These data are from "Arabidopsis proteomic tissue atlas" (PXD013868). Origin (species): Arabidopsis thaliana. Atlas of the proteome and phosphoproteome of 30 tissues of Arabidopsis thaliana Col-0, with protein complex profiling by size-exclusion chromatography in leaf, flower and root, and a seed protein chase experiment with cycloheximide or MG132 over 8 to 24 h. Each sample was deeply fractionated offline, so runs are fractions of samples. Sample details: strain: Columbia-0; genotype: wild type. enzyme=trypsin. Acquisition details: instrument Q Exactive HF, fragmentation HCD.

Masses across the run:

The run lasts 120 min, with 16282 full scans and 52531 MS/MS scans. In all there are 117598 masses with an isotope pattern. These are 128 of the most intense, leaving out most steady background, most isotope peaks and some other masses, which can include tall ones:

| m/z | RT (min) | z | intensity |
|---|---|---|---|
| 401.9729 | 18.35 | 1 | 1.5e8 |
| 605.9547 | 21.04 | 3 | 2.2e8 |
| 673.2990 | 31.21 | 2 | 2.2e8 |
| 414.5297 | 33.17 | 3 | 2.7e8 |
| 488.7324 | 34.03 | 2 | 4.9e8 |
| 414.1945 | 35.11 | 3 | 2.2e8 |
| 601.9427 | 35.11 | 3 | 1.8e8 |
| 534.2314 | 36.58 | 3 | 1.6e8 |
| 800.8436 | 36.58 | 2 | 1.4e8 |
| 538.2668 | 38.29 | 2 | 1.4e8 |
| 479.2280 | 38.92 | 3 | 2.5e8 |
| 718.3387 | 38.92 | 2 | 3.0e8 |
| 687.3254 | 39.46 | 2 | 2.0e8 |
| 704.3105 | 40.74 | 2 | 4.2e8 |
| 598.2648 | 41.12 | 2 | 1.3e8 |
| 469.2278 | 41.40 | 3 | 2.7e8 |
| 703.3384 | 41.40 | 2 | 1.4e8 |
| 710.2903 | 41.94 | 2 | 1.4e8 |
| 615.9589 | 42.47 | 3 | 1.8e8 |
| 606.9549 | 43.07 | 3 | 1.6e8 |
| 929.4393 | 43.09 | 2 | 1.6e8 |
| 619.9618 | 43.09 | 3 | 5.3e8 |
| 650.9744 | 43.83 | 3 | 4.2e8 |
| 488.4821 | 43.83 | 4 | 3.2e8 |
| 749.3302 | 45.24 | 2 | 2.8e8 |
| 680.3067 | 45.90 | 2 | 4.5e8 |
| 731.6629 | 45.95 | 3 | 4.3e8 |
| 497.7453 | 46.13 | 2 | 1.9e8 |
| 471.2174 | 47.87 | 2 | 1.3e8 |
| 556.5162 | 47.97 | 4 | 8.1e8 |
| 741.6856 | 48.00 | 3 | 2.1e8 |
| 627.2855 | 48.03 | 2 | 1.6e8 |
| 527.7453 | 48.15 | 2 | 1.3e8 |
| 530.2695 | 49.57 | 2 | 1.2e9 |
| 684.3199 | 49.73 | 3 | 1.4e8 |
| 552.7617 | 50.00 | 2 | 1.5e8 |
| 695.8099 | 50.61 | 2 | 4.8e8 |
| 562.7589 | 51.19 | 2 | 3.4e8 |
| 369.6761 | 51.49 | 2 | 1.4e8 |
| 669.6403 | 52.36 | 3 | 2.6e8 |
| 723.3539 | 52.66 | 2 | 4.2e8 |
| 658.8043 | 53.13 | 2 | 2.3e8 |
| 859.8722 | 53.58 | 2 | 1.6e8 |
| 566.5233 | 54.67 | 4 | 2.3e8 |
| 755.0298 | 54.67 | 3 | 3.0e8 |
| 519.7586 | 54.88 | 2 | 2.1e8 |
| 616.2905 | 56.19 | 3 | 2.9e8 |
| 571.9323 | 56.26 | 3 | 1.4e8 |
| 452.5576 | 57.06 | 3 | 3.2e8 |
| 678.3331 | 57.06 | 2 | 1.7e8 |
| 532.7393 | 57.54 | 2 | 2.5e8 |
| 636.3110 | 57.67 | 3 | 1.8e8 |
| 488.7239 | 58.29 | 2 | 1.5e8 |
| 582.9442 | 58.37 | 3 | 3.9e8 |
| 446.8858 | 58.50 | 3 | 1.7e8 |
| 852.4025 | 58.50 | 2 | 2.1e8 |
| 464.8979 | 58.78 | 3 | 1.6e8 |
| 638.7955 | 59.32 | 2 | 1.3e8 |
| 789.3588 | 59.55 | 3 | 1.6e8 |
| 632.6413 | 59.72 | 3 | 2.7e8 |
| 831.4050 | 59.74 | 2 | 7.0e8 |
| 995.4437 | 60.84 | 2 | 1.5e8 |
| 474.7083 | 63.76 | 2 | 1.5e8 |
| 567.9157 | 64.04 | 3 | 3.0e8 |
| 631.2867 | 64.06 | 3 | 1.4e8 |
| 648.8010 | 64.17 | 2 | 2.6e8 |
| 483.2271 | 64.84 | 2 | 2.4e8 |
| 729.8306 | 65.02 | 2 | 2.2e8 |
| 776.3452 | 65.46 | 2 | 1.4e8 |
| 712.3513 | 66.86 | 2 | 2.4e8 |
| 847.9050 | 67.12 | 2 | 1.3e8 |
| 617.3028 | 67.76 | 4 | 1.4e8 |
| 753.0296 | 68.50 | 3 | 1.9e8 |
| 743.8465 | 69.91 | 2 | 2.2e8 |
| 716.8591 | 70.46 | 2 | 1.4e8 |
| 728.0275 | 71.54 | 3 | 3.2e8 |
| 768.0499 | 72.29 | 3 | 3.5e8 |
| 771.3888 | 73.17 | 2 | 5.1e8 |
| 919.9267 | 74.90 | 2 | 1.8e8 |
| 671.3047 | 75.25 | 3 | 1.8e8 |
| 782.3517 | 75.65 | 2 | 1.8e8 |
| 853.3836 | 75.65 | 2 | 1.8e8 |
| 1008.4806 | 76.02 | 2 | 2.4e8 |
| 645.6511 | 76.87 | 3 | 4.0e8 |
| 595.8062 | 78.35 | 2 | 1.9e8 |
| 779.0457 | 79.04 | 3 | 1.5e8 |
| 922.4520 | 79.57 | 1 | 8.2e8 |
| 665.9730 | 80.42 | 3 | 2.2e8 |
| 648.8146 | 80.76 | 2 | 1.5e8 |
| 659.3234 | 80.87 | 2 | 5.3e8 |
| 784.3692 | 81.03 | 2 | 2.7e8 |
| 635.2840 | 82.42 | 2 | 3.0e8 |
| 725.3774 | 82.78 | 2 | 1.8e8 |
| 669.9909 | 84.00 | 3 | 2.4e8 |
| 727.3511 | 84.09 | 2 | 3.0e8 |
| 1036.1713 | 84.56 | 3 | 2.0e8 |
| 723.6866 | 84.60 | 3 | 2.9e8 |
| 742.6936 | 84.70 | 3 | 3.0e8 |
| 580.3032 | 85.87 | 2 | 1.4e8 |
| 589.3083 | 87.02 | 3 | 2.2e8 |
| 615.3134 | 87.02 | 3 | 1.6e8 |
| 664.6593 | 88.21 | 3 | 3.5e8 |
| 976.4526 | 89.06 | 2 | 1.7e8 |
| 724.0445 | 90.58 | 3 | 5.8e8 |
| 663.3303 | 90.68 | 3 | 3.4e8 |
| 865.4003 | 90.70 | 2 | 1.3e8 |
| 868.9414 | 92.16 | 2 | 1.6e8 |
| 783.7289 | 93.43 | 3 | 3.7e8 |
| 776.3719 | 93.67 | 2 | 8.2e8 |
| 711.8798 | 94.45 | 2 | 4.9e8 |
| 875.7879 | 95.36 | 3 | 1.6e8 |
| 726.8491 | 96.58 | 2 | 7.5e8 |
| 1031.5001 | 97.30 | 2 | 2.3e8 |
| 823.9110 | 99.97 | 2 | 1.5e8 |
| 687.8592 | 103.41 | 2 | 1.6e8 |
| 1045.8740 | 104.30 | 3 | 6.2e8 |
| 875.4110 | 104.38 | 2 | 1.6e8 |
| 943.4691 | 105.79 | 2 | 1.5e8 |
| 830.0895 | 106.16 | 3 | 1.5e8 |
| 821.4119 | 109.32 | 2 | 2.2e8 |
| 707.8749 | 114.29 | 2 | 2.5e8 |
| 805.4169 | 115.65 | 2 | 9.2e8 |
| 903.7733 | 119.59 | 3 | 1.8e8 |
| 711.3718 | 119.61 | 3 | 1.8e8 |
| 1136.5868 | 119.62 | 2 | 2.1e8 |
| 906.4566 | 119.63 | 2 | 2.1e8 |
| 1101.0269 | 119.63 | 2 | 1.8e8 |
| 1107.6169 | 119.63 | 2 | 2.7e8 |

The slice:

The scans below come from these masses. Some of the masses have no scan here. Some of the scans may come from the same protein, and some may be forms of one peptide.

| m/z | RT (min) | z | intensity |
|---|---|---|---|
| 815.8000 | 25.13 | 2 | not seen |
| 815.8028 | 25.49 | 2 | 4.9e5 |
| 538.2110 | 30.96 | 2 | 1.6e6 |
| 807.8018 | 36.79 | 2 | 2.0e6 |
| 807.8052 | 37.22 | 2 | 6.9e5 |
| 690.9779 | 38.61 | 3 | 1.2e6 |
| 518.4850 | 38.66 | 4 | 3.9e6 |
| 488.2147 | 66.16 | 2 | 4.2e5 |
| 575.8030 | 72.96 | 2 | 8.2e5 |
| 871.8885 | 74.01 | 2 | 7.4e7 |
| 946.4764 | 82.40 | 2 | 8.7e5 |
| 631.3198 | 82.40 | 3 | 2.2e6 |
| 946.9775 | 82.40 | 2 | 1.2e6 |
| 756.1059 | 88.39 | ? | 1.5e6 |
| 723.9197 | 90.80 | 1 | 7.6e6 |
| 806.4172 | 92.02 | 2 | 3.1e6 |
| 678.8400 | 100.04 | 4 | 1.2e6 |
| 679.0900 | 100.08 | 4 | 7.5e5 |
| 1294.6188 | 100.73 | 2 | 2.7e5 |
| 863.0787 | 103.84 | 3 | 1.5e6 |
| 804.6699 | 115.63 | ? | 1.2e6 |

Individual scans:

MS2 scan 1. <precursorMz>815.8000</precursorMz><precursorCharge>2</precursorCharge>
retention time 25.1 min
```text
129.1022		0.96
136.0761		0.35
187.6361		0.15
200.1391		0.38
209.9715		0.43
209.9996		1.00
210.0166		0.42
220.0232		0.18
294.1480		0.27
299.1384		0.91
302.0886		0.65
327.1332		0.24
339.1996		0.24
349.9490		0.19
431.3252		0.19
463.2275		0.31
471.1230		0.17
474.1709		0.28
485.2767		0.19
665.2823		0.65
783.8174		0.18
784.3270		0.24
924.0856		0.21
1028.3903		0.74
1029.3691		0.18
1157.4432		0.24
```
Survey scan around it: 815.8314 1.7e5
Fragment assignments:
y5+: 463.2275
y7+ +SD: 665.2823
y10+ +SEM[+15.9949]: 1028.3903
y11+ +E: 1157.4432
b2+ +YY: 327.1332
b3+ +M[+15.9949]: 474.1709
a2+: 299.1384
Imm-Y: 136.0761
Match: YYM[+15.9949]ESEM[+15.9949]SDGGSSR (fairly confident, 90%)
Protein: Protein argonaute 5 (AGO5, Q9SJK3)

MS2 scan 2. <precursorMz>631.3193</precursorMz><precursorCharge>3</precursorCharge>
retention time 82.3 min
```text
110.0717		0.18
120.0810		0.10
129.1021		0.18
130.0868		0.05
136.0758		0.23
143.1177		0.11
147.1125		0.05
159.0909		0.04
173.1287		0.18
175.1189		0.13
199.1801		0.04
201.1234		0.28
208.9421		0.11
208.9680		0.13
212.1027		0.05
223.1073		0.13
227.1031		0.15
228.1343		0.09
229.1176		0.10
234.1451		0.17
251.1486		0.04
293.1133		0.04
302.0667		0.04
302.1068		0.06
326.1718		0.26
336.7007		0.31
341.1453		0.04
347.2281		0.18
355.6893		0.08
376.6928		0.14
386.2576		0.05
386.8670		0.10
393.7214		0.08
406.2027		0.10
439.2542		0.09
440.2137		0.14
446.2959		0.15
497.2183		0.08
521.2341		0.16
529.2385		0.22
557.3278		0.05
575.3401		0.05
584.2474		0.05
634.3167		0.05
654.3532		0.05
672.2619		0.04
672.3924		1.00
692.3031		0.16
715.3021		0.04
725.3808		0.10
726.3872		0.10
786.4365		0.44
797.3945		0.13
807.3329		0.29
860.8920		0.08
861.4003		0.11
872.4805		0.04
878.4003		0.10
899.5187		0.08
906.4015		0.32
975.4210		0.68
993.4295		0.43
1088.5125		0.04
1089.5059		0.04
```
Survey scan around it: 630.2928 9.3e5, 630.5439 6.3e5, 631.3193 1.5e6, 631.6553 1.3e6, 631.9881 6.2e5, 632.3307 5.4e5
Fragment assignments:
y1+ +K: 147.1125
y2+ +S: 234.1451
y3+ +I: 347.2281
y4+ +V: 446.2959
y5+ +E: 575.3401
y6+ +P: 672.3924
y6++: 336.7007
y7+ +N: 786.4365
y7++: 393.7214
y8+ +I: 899.5187
b2+ +DL: 229.1176
b4+ +YH: 529.2385
b5+ +Y: 692.3031
b6+ +D: 807.3329
b7+ +V: 906.4015
b8+ +S: 993.4295
b8++: 497.2183
y1-H2O+: 129.1021
y1-NH3+: 130.0868
y5-H2O+: 557.3278
b8-H2O+: 975.4210
b9-H2O+: 1088.5125
a2+: 201.1234
a7+: 878.4003
int NP: 212.1027
int PE: 227.1031
int IN: 228.1343
int PEV: 326.1718
int NPE: 341.1453
int PEVI: 439.2542
int NPEV: 440.2137
Imm-H: 110.0717
Imm-Y: 136.0758
Match: DLYHYDVSINPEVISK (confident, 99%)
Protein: Protein argonaute 5 (AGO5, Q9SJK3)

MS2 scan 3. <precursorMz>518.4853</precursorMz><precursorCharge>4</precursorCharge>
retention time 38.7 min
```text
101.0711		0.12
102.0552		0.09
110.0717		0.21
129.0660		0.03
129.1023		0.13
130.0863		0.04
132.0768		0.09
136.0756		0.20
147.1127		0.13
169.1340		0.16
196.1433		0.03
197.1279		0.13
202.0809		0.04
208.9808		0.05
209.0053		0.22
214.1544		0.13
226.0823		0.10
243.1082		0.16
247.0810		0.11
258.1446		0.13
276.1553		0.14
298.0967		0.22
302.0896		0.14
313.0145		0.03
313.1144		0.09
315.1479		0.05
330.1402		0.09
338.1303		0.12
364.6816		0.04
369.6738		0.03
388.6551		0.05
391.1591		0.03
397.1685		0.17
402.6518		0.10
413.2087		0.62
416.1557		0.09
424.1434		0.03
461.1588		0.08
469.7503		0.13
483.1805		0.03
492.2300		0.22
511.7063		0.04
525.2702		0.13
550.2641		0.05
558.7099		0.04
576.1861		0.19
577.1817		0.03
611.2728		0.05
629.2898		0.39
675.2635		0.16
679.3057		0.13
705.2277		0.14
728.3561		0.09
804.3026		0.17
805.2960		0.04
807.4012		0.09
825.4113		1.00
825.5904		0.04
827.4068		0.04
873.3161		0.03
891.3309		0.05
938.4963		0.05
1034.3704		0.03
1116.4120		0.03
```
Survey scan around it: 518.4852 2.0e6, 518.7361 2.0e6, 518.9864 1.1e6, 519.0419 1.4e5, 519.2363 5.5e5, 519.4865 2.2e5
Fragment assignments:
y1+ +K: 147.1127
y2+ +E: 276.1553
y4+ +SE: 492.2300
y5+ +H: 629.2898
y5++: 315.1479
y6+ +V: 728.3561
y6++: 364.6816
y7+ +P: 825.4113
y7++: 413.2087
y8+ +L: 938.4963
y8++: 469.7503
b3+ +VC[+57.0215]H: 397.1685
b5++ +YD: 338.1303
b6+ +E: 804.3026
b6++: 402.6518
b7+ +S: 891.3309
y1-H2O+: 129.1023
y1-NH3+: 130.0863
y2-H2O+: 258.1446
y5-H2O+: 611.2728
y7-H2O+: 807.4012
y9-NH3++: 525.2702
b7-H2O+: 873.3161
b9-NH3+: 1116.4120
b9-NH3++: 558.7099
int PV-CO: 169.1340
int PV: 197.1279
int SN: 202.0809
int NQ: 243.1082
int C[+57.0215]H: 298.0967
int SNQ: 330.1402
int HYD: 416.1557
int C[+57.0215]HY: 461.1588
int HSEE: 483.1805
int PVHSE: 550.2641
int C[+57.0215]HYD: 576.1861
int PVHSEE: 679.3057
Imm-Q: 101.0711
Imm-E: 102.0552
Imm-H: 110.0717
Imm-Y: 136.0756
Match: VC[+57.0215]HYDESNQLPVHSEEK (confident, 99%)
Protein: Trihelix transcription factor GT-1 (GT-1, Q9FX53)

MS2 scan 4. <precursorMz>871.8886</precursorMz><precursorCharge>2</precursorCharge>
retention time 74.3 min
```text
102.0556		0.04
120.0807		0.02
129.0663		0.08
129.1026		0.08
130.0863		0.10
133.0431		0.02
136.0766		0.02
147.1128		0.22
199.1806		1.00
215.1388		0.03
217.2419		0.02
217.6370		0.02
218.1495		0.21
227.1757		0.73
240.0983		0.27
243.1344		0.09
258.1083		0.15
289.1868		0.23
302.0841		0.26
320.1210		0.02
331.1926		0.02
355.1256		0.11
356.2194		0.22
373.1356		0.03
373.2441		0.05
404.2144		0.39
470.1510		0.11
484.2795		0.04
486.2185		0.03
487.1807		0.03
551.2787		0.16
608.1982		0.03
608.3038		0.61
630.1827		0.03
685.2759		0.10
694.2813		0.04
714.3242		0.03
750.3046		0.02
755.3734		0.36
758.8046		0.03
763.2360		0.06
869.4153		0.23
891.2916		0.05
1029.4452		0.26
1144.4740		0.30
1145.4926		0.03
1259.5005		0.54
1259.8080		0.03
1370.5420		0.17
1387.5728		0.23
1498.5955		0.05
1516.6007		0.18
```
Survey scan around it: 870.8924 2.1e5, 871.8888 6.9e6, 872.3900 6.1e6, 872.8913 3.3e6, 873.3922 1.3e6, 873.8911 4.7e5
Fragment assignments:
y1+ +K: 147.1128
y2+ +A: 218.1495
y3+ +A: 289.1868
y4+ +D: 404.2144
y5+ +F: 551.2787
y6+ +G: 608.3038
y7+ +F: 755.3734
y8+ +N: 869.4153
y9+ +C[+57.0215]: 1029.4452
y10+ +D: 1144.4740
y11+ +D: 1259.5005
y12++ +Q: 694.2813
y13+ +E: 1516.6007
y13++: 758.8046
b2+ +LL: 227.1757
b3+ +E: 356.2194
b4+ +Q: 484.2795
b6+ +DD: 714.3242
y1-H2O+: 129.1026
y1-NH3+: 130.0863
y12-NH3+: 1370.5420
y12-H2O++: 685.2759
y13-H2O+: 1498.5955
a2+: 199.1806
int LE-CO: 215.1388
int EQ-H2O: 240.0983
int LE: 243.1344
int EQ: 258.1083
int EQD-H2O: 355.1256
int EQD: 373.1356
int LEQD: 486.2185
Imm-E: 102.0556
Imm-F: 120.0807
Imm-C(cam): 133.0431
Match: LLEQDDC[+57.0215]NFGFDAAK (confident, 99%)
Protein: Chaperonin CPN60-like 2, mitochondrial (At3g13860, Q93ZM7)

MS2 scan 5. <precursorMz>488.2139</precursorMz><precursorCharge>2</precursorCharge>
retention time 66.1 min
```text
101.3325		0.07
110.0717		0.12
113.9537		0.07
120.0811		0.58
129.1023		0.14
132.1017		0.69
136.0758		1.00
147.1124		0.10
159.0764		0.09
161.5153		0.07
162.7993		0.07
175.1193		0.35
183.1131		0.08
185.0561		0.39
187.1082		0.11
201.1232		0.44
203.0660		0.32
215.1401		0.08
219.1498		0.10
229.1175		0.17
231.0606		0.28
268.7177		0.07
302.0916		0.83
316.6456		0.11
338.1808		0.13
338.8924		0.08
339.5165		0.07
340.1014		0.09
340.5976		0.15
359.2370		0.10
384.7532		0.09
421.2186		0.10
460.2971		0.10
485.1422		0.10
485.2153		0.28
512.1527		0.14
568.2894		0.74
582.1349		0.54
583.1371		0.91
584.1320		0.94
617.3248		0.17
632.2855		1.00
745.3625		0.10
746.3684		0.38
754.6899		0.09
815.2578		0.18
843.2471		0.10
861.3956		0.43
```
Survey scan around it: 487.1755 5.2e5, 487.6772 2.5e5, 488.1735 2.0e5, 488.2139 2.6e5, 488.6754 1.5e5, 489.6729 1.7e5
Fragment assignments:
y1+ +R: 175.1193
y2+ +Y: 338.1808
y3+ +M[+15.9949]: 485.2153
y4+ +F: 632.2855
y4++: 316.6456
y5+ +I: 745.3625
b2+ +DD: 231.0606
y3-CH4SO+: 421.2186
y4-CH4SO+: 568.2894
a2+: 203.0660
Imm-F: 120.0811
Imm-Y: 136.0758
Match: DDIFM[+15.9949]YR (leaning, 80%)
Protein: FCS-Like Zinc finger 8 (FLZ8, Q8L471), if the peptide is right

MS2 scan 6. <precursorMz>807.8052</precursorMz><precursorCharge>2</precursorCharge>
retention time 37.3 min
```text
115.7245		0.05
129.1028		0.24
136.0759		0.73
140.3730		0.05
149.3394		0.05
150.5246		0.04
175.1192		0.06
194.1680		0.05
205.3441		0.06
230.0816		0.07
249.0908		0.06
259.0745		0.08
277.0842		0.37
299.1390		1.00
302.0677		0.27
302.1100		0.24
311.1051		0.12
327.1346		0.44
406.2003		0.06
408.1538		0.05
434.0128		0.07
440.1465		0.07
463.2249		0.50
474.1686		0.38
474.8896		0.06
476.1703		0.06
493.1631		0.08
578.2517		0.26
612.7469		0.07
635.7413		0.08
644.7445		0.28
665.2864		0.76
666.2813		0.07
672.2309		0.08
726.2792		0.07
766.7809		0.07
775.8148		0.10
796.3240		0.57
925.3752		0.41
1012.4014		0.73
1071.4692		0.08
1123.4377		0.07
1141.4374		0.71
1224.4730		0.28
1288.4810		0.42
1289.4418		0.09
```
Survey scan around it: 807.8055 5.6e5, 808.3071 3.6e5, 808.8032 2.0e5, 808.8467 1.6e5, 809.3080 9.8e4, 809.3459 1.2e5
Compared with scan 1, the neutral mass is about 15.99 Da lighter. Recurring here: scan 1's b2+, b3+, y5+ and y7+. Moved by the same mass: that scan's y10+ to 1012.4014, y11+ to 1141.4374.
Fragment assignments:
y1+ +R: 175.1192
y4+ +GSS: 406.2003
y5+ +G: 463.2249
y6+ +D: 578.2517
y7+ +S: 665.2864
y8+ +M: 796.3240
y9+ +E: 925.3752
y10+ +S: 1012.4014
y11+ +E: 1141.4374
y12+ +M[+15.9949]: 1288.4810
y12++: 644.7445
y13++ +Y: 726.2792
b2+ +YY: 327.1346
b3+ +M[+15.9949]: 474.1686
y11-H2O+: 1123.4377
y12-CH4SO+: 1224.4730
y12-CH4SO++: 612.7469
y12-H2O++: 635.7413
b5-H2O+: 672.2309
a2+: 299.1390
int M[+15.9949]E-CO: 249.0908
int M[+15.9949]E-H2O: 259.0745
int M[+15.9949]E: 277.0842
int YM[+15.9949]: 311.1051
int YM[+15.9949]E: 440.1465
int M[+15.9949]ESE: 493.1631
Imm-Y: 136.0759
Match: YYM[+15.9949]ESEMSDGGSSR (confident, 99%)
Protein: Protein argonaute 5 (AGO5, Q9SJK3)

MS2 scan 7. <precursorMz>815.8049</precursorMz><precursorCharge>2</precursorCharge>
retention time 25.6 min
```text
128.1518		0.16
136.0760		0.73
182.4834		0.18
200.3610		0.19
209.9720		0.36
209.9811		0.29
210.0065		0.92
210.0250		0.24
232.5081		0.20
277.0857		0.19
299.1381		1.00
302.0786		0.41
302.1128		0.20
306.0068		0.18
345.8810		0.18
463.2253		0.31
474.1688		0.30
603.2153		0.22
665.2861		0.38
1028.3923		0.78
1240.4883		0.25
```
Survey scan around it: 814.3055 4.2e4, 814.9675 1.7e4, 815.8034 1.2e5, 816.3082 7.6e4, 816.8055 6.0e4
Same precursor as scan 1. The peaks in common include that scan's b3+, y5+, y7+ and y10+.
Fragment assignments:
y5+: 463.2253
y7+ +SD: 665.2861
y10+ +SEM[+15.9949]: 1028.3923
b3+ +YYM[+15.9949]: 474.1688
b4+ +E: 603.2153
a2+: 299.1381
int M[+15.9949]E: 277.0857
Imm-Y: 136.0760
Match: YYM[+15.9949]ESEM[+15.9949]SDGGSSR (fairly confident, 90%)
Protein: Protein argonaute 5 (AGO5, Q9SJK3)

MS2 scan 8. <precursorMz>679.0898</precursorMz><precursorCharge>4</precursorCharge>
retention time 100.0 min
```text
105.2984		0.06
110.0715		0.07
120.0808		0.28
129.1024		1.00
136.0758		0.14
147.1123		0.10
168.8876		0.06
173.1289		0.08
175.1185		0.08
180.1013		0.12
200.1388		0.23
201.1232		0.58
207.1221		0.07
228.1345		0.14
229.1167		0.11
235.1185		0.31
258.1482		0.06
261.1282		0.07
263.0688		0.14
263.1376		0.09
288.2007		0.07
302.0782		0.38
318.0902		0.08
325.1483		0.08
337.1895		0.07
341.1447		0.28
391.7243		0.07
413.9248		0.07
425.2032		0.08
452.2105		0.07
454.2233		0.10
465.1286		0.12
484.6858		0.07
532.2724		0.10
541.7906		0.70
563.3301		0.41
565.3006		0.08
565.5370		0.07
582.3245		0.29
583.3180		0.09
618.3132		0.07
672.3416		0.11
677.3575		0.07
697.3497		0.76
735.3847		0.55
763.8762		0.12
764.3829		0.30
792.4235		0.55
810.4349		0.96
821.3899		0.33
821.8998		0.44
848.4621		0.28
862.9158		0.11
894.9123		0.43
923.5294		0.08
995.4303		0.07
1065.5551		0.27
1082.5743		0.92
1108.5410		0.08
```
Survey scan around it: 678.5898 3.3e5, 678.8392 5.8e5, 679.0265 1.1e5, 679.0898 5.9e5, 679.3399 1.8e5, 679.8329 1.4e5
Fragment assignments:
y1+ +R: 175.1185
y5+: 563.3301
y7+ +GD: 735.3847
y8+ +I: 848.4621
y10+ +PH: 1082.5743
y10++: 541.7906
y14++: 763.8762
y15++ +D: 821.3899
y16++ +M[+15.9949]: 894.9123
y18+++ +IL: 672.3416
b2+ +DI: 229.1167
b6+: 697.3497
b7+ +I: 810.4349
b8+ +L: 923.5294
y10-NH3+: 1065.5551
y16-CH4SO++: 862.9158
b5-H2O+: 565.3006
b7-H2O+: 792.4235
a2+: 201.1232
int NI-CO: 200.1388
int PH-CO: 207.1221
int NI: 228.1345
int PH: 235.1185
int LM[+15.9949]: 261.1282
int M[+15.9949]D: 263.0688
int DSD: 318.0902
int PEN: 341.1447
int M[+15.9949]DSD: 465.1286
Imm-H: 110.0715
Imm-F: 120.0808
y14++ isotope: 764.3829
Match: DIKPENILM[+15.9949]DSDLEPHIGDFGLAR as its M+2 isotope (confident, 99%)
Protein: Leucine-rich repeat receptor-like protein kinase PEPR1 (PEPR1, Q9SSL9)

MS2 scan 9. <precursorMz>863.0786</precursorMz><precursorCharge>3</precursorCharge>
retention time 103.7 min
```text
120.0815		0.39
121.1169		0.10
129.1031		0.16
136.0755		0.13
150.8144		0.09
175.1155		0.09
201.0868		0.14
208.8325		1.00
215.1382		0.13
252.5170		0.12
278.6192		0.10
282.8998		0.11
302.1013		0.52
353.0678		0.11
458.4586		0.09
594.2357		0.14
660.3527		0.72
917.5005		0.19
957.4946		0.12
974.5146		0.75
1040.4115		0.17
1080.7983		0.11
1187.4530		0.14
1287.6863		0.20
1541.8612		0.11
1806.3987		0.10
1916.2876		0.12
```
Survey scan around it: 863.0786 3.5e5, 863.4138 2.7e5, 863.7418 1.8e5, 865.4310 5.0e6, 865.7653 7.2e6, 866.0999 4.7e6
Fragment assignments:
y6+: 660.3527
y9+ +GTV: 917.5005
y10+ +G: 974.5146
y13+ +AEL: 1287.6863
b8+: 1040.4115
b9+ +F: 1187.4530
b9++: 594.2357
y1-H2O+: 129.1031
y10-NH3+: 957.4946
int AE: 201.0868
Imm-F: 120.0815
Imm-Y: 136.0755
Match: KM[+15.9949]DDEYQNFLAELGGTVPESSLK (fairly confident, 90%)
Protein: Splicing factor-like protein 1 (SF1, Q9LU44)

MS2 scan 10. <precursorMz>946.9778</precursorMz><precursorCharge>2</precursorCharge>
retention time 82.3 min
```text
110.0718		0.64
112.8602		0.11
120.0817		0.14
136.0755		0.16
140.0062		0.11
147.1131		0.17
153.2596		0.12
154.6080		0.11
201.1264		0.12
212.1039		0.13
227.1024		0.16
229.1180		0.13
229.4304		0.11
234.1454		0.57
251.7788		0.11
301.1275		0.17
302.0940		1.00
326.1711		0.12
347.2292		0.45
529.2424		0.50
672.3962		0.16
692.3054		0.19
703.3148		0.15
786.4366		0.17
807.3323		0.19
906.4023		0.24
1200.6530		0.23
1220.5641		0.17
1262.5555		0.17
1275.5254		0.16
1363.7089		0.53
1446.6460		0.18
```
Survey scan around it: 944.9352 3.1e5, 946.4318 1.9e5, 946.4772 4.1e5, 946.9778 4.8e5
Fragment assignments:
y1+ +K: 147.1131
y2+ +S: 234.1454
y3+ +I: 347.2292
y6+ +PEV: 672.3962
y7+ +N: 786.4366
y11+: 1200.6530
y12+ +Y: 1363.7089
b2+ +DL: 229.1180
b4+ +YH: 529.2424
b5+ +Y: 692.3054
b6+ +D: 807.3323
b7+ +V: 906.4023
b10+ +SIN: 1220.5641
b12+ +PE: 1446.6460
a2+: 201.1264
int NP: 212.1039
int PE: 227.1024
int YH: 301.1275
int PEV: 326.1711
Imm-H: 110.0718
Imm-Y: 136.0755
Match: DLYHYDVSINPEVISK as its M+1 isotope (confident, 99%)
Protein: Protein argonaute 5 (AGO5, Q9SJK3)

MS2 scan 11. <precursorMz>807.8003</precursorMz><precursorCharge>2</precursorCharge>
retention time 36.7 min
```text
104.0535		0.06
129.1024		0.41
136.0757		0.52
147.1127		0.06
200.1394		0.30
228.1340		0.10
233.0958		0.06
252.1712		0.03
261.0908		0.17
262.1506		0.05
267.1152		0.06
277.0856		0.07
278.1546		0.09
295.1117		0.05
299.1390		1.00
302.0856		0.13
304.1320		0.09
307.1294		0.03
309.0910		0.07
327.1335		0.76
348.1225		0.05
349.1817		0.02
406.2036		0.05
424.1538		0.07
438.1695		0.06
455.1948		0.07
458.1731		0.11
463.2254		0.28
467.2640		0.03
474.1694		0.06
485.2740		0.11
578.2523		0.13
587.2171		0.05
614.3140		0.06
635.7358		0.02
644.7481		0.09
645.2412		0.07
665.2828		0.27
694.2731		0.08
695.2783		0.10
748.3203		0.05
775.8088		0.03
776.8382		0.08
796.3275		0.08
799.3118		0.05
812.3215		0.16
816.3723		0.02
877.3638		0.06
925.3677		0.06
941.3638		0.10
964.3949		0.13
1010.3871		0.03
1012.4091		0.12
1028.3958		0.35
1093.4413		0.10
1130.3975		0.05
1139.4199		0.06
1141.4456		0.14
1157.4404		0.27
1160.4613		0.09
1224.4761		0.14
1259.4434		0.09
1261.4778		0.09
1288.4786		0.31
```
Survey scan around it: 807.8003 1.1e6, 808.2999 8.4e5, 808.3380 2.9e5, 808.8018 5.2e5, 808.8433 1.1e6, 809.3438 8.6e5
The same precursor as scan 6. A modification may sit on another residue here, which would move the fragments between the two sites. Recurring here: that scan's b2+, y4+, y5+, y6+, y7+, y12+ and y12++.
Fragment assignments:
y2+ +SR: 262.1506
y3+ +S: 349.1817
y4+ +G: 406.2036
y5+ +G: 463.2254
y6+ +D: 578.2523
y7+ +S: 665.2828
y8+ +M[+15.9949]: 812.3215
y9+ +E: 941.3638
y10+ +S: 1028.3958
y11+ +E: 1157.4404
y12+ +M: 1288.4786
y12++: 644.7481
b2+ +YY: 327.1335
b3+ +M: 458.1731
b4+ +E: 587.2171
y8-CH4SO+: 748.3203
y9-CH4SO+: 877.3638
y10-CH4SO+: 964.3949
y10-H2O+: 1010.3871
y11-CH4SO+: 1093.4413
y11-H2O+: 1139.4199
y12-CH4SO+: 1224.4761
y12-H2O++: 635.7358
a2+: 299.1390
precursor-CH4SO++: 775.8088
int ME-CO: 233.0958
int ME: 261.0908
int YM-CO: 267.1152
int EM[+15.9949]: 277.0856
int YM: 295.1117
int MES: 348.1225
int YME: 424.1538
Imm-M: 104.0535
Imm-Y: 136.0757
Match: YYMESEM[+15.9949]SDGGSSR (fairly confident, 90%)
Protein: Protein argonaute 5 (AGO5, Q9SJK3)

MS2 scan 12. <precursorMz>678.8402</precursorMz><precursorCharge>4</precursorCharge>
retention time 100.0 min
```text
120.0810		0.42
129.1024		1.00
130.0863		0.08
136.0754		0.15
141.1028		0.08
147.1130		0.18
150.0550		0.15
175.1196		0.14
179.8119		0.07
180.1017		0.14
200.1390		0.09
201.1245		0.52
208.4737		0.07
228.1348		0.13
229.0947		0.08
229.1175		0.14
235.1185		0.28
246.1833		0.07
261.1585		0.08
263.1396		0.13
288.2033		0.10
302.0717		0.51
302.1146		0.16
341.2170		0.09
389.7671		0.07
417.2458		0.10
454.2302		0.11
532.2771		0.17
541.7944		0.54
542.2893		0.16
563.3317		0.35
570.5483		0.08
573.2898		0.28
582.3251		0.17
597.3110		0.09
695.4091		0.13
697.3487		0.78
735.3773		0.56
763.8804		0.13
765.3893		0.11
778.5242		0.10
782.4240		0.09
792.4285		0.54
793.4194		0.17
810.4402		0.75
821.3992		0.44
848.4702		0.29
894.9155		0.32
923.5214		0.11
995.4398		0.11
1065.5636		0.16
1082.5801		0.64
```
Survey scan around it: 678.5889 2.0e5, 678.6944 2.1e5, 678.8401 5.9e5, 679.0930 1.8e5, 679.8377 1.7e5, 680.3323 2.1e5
Fragment assignments:
y1+ +R: 175.1196
y5+: 563.3317
y7+ +GD: 735.3773
y8+ +I: 848.4702
y10+ +PH: 1082.5801
y10++: 541.7944
y14++: 763.8804
y15++ +D: 821.3992
y16++ +M[+15.9949]: 894.9155
b2+ +DI: 229.1175
b6+: 697.3487
b7+ +I: 810.4402
b8+ +L: 923.5214
y10-NH3+: 1065.5636
y11-H2O++: 597.3110
b7-H2O+: 792.4285
b7-NH3+: 793.4194
a2+: 201.1245
int NI-CO: 200.1390
int NI: 228.1348
int PH: 235.1185
int NIL: 341.2170
int PENI: 454.2302
Imm-F: 120.0810
Match: DIKPENILM[+15.9949]DSDLEPHIGDFGLAR as its M+1 isotope (fairly confident, 90%)
Protein: Leucine-rich repeat receptor-like protein kinase PEPR1 (PEPR1, Q9SSL9)

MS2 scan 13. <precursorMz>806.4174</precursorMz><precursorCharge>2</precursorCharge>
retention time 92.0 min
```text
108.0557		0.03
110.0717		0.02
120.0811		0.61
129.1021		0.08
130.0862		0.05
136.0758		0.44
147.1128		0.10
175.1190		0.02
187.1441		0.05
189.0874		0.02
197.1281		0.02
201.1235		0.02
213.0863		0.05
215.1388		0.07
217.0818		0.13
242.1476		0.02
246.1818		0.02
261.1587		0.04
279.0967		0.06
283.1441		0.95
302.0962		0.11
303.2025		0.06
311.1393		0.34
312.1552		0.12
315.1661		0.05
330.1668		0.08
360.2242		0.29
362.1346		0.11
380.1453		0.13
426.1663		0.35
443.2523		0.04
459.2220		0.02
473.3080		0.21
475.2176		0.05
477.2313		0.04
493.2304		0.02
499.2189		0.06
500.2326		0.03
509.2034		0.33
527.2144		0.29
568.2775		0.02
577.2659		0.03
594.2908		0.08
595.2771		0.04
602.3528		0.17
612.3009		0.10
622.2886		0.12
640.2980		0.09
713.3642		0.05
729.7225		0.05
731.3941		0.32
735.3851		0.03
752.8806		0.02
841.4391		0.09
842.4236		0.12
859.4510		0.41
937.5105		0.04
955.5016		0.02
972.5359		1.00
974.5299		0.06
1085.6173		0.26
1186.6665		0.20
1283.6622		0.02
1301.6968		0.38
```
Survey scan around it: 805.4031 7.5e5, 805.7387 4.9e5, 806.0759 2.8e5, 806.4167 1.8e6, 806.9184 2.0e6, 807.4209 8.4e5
Fragment assignments:
y1+ +K: 147.1128
y2+ +V: 246.1818
y3+ +G: 303.2025
y4+ +G: 360.2242
y5+ +I: 473.3080
y6+ +E: 602.3528
y7+ +E: 731.3941
y8+ +Q: 859.4510
y9+ +L: 972.5359
y10+ +I: 1085.6173
y11+ +T: 1186.6665
y12+ +D: 1301.6968
b2+ +FY: 311.1393
b3+ +D: 426.1663
b4+ +T: 527.2144
b5+ +I: 640.2980
y1-H2O+: 129.1021
y1-NH3+: 130.0862
y8-H2O+: 841.4391
y8-NH3+: 842.4236
y9-NH3+: 955.5016
b4-H2O+: 509.2034
b5-H2O+: 622.2886
a2+: 283.1441
a4+: 499.2189
a5+: 612.3009
int TI-CO: 187.1441
int DT-CO: 189.0874
int TI-H2O: 197.1281
int TI: 215.1388
int DT: 217.0818
int LQ: 242.1476
int YD: 279.0967
int DTI-H2O: 312.1552
int DTI: 330.1668
int YDT-H2O: 362.1346
int YDT: 380.1453
int DTIL: 443.2523
int YDTI: 493.2304
int LQEE: 500.2326
Imm-F: 120.0811
Imm-Y: 136.0758
Match: FYDTILQEEIGGVK (confident, 99%)
Protein: Eukaryotic translation initiation factor 3 subunit I (C24_LOCUS10988, A0A5S9X7F3)

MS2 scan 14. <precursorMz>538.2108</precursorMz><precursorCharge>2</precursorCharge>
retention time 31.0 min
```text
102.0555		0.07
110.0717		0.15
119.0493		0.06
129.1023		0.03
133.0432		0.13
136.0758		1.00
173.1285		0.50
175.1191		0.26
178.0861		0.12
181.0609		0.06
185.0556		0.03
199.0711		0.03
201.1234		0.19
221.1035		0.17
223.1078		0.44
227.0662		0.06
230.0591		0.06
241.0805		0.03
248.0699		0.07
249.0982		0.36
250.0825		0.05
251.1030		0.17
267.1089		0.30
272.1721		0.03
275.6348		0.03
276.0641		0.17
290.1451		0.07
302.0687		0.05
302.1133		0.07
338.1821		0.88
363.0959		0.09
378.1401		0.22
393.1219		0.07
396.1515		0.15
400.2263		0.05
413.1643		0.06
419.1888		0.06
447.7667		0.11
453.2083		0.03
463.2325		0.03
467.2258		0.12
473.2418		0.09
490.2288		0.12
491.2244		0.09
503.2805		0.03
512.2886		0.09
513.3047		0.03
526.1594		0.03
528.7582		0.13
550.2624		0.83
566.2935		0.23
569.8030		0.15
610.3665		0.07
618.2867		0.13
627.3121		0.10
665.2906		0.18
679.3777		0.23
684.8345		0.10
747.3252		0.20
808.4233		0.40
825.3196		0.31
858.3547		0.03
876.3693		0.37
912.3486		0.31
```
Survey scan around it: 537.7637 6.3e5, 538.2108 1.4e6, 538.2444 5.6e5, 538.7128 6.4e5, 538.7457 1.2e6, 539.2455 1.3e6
Fragment assignments:
y1+ +R: 175.1191
y2+ +Y: 338.1821
y3+ +D: 453.2083
y4+ +P: 550.2624
y4++: 275.6348
y5+ +D: 665.2906
y6+ +C[+57.0215]: 825.3196
y6++: 413.1643
y7+ +S: 912.3486
b2+ +YS: 251.1030
b4+ +C[+57.0215]D: 526.1594
b3-H2O+: 393.1219
a2+: 223.1078
int SC[+57.0215]-H2O: 230.0591
int SC[+57.0215]: 248.0699
int C[+57.0215]D: 276.0641
int SC[+57.0215]D: 363.0959
Imm-C(cam): 133.0432
Imm-Y: 136.0758
Match: YSC[+57.0215]DPDYR (confident, 99%)
Protein: Uncharacterized protein (AN1_LOCUS22086, A0A654G197)
Looks chimeric with: EHEIVYER (2+, m/z 537.76): b2+ 267.1089, b3+ 396.1515, y3+ 467.2258, y4+ 566.2935, y5+ 679.3777, y6+ 808.4233

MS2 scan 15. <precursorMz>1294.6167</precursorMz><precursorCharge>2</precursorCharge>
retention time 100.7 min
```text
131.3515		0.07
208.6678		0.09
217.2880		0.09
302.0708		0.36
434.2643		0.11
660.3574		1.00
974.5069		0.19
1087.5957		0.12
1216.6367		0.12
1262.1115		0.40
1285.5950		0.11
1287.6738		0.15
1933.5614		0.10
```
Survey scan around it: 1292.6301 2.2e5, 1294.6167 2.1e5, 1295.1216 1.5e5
Fragment assignments:
y4+: 434.2643
y6+ +PE: 660.3574
y10+: 974.5069
y11+ +L: 1087.5957
y12+ +E: 1216.6367
y13+ +A: 1287.6738
precursor-CH4SO++: 1262.1115
precursor-NH3++: 1285.5950
Match: KM[+15.9949]DDEYQNFLAELGGTVPESSLK as its M+1 isotope (fairly confident, 90%)
Protein: Splicing factor-like protein 1 (SF1, Q9LU44)

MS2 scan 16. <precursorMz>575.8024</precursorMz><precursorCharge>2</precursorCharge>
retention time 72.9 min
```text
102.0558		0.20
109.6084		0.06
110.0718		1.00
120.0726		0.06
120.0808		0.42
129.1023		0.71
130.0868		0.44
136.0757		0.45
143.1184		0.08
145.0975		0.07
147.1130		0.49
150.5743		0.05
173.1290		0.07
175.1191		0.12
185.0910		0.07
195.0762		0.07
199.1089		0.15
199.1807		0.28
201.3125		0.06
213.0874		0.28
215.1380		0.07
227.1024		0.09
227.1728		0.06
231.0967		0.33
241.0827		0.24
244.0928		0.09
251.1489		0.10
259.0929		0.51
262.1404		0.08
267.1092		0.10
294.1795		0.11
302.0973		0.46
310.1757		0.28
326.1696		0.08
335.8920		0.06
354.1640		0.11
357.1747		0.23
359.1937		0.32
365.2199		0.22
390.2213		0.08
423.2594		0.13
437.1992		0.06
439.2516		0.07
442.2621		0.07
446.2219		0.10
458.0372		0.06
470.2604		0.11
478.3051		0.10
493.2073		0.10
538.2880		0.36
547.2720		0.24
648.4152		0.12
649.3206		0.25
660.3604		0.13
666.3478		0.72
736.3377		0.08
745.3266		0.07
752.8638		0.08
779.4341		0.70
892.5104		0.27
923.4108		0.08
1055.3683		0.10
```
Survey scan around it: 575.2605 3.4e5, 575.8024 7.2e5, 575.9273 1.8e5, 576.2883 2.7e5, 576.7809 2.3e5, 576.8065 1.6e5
Fragment assignments:
y1+ +K: 147.1130
y2+ +Y: 310.1757
y3+ +L: 423.2594
y4+ +D: 538.2880
y5+ +Q: 666.3478
y6+ +I: 779.4341
y6++: 390.2213
y7+ +I: 892.5104
b2+ +EE: 259.0929
y1-H2O+: 129.1023
y1-NH3+: 130.0868
y5-NH3+: 649.3206
b2-H2O+: 241.0827
b3-H2O+: 354.1640
a1+: 102.0558
a2+: 231.0967
int QD: 244.0928
int IQD: 357.1747
int IIQD: 470.2604
Imm-Y: 136.0757
Match: EEIIQDLYK (confident, 99%)
Protein: Protein argonaute 5 (AGO5, Q9SJK3)

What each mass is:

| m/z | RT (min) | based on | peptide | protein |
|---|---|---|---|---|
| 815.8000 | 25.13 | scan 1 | YYM[+15.9949]ESEM[+15.9949]SDGGSSR | AGO5 |
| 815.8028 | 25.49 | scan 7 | YYM[+15.9949]ESEM[+15.9949]SDGGSSR | AGO5 |
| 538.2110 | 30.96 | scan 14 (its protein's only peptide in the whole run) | YSC[+57.0215]DPDYR | Uncharacterized protein (A0A654G197) (rests on one peptide) |
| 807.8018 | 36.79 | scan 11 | YYMESEM[+15.9949]SDGGSSR | AGO5 |
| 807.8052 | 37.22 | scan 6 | YYM[+15.9949]ESEMSDGGSSR | AGO5 |
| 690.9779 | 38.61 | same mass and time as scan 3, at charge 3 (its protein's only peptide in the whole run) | VC[+57.0215]HYDESNQLPVHSEEK | GT-1 (rests on one peptide) |
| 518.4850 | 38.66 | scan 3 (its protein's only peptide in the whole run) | VC[+57.0215]HYDESNQLPVHSEEK | GT-1 (rests on one peptide) |
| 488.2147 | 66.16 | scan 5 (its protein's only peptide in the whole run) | DDIFM[+15.9949]YR (uncertain) | FLZ8, if the peptide is right (rests on one peptide) |
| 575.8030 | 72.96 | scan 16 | EEIIQDLYK | AGO5 |
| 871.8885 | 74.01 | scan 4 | LLEQDDC[+57.0215]NFGFDAAK | At3g13860 |
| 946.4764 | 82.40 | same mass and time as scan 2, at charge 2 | DLYHYDVSINPEVISK | AGO5 |
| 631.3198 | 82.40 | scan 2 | DLYHYDVSINPEVISK | AGO5 |
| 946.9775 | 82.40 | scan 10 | DLYHYDVSINPEVISK as its M+1 isotope | AGO5 |
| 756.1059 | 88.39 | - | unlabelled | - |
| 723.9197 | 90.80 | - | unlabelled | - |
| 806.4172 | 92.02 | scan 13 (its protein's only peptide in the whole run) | FYDTILQEEIGGVK | Eukaryotic translation initiation factor 3 subunit I (A0A5S9X7F3) (rests on one peptide) |
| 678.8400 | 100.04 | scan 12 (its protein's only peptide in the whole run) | DIKPENILM[+15.9949]DSDLEPHIGDFGLAR as its M+1 isotope | PEPR1 (rests on one peptide) |
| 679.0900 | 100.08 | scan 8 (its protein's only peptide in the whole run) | DIKPENILM[+15.9949]DSDLEPHIGDFGLAR as its M+2 isotope | PEPR1 (rests on one peptide) |
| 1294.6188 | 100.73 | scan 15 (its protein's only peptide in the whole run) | KM[+15.9949]DDEYQNFLAELGGTVPESSLK as its M+1 isotope | SF1 (rests on one peptide) |
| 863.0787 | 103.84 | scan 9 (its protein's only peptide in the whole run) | KM[+15.9949]DDEYQNFLAELGGTVPESSLK | SF1 (rests on one peptide) |
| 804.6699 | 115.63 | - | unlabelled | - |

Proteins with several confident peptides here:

- Scans 1, 2, 6, 7, 10, 11 and 16: 3 peptides of Protein argonaute 5 (AGO5, Q9SJK3). These scans cover residues 175-190, 761-769 and 955-968 of its 997 residues.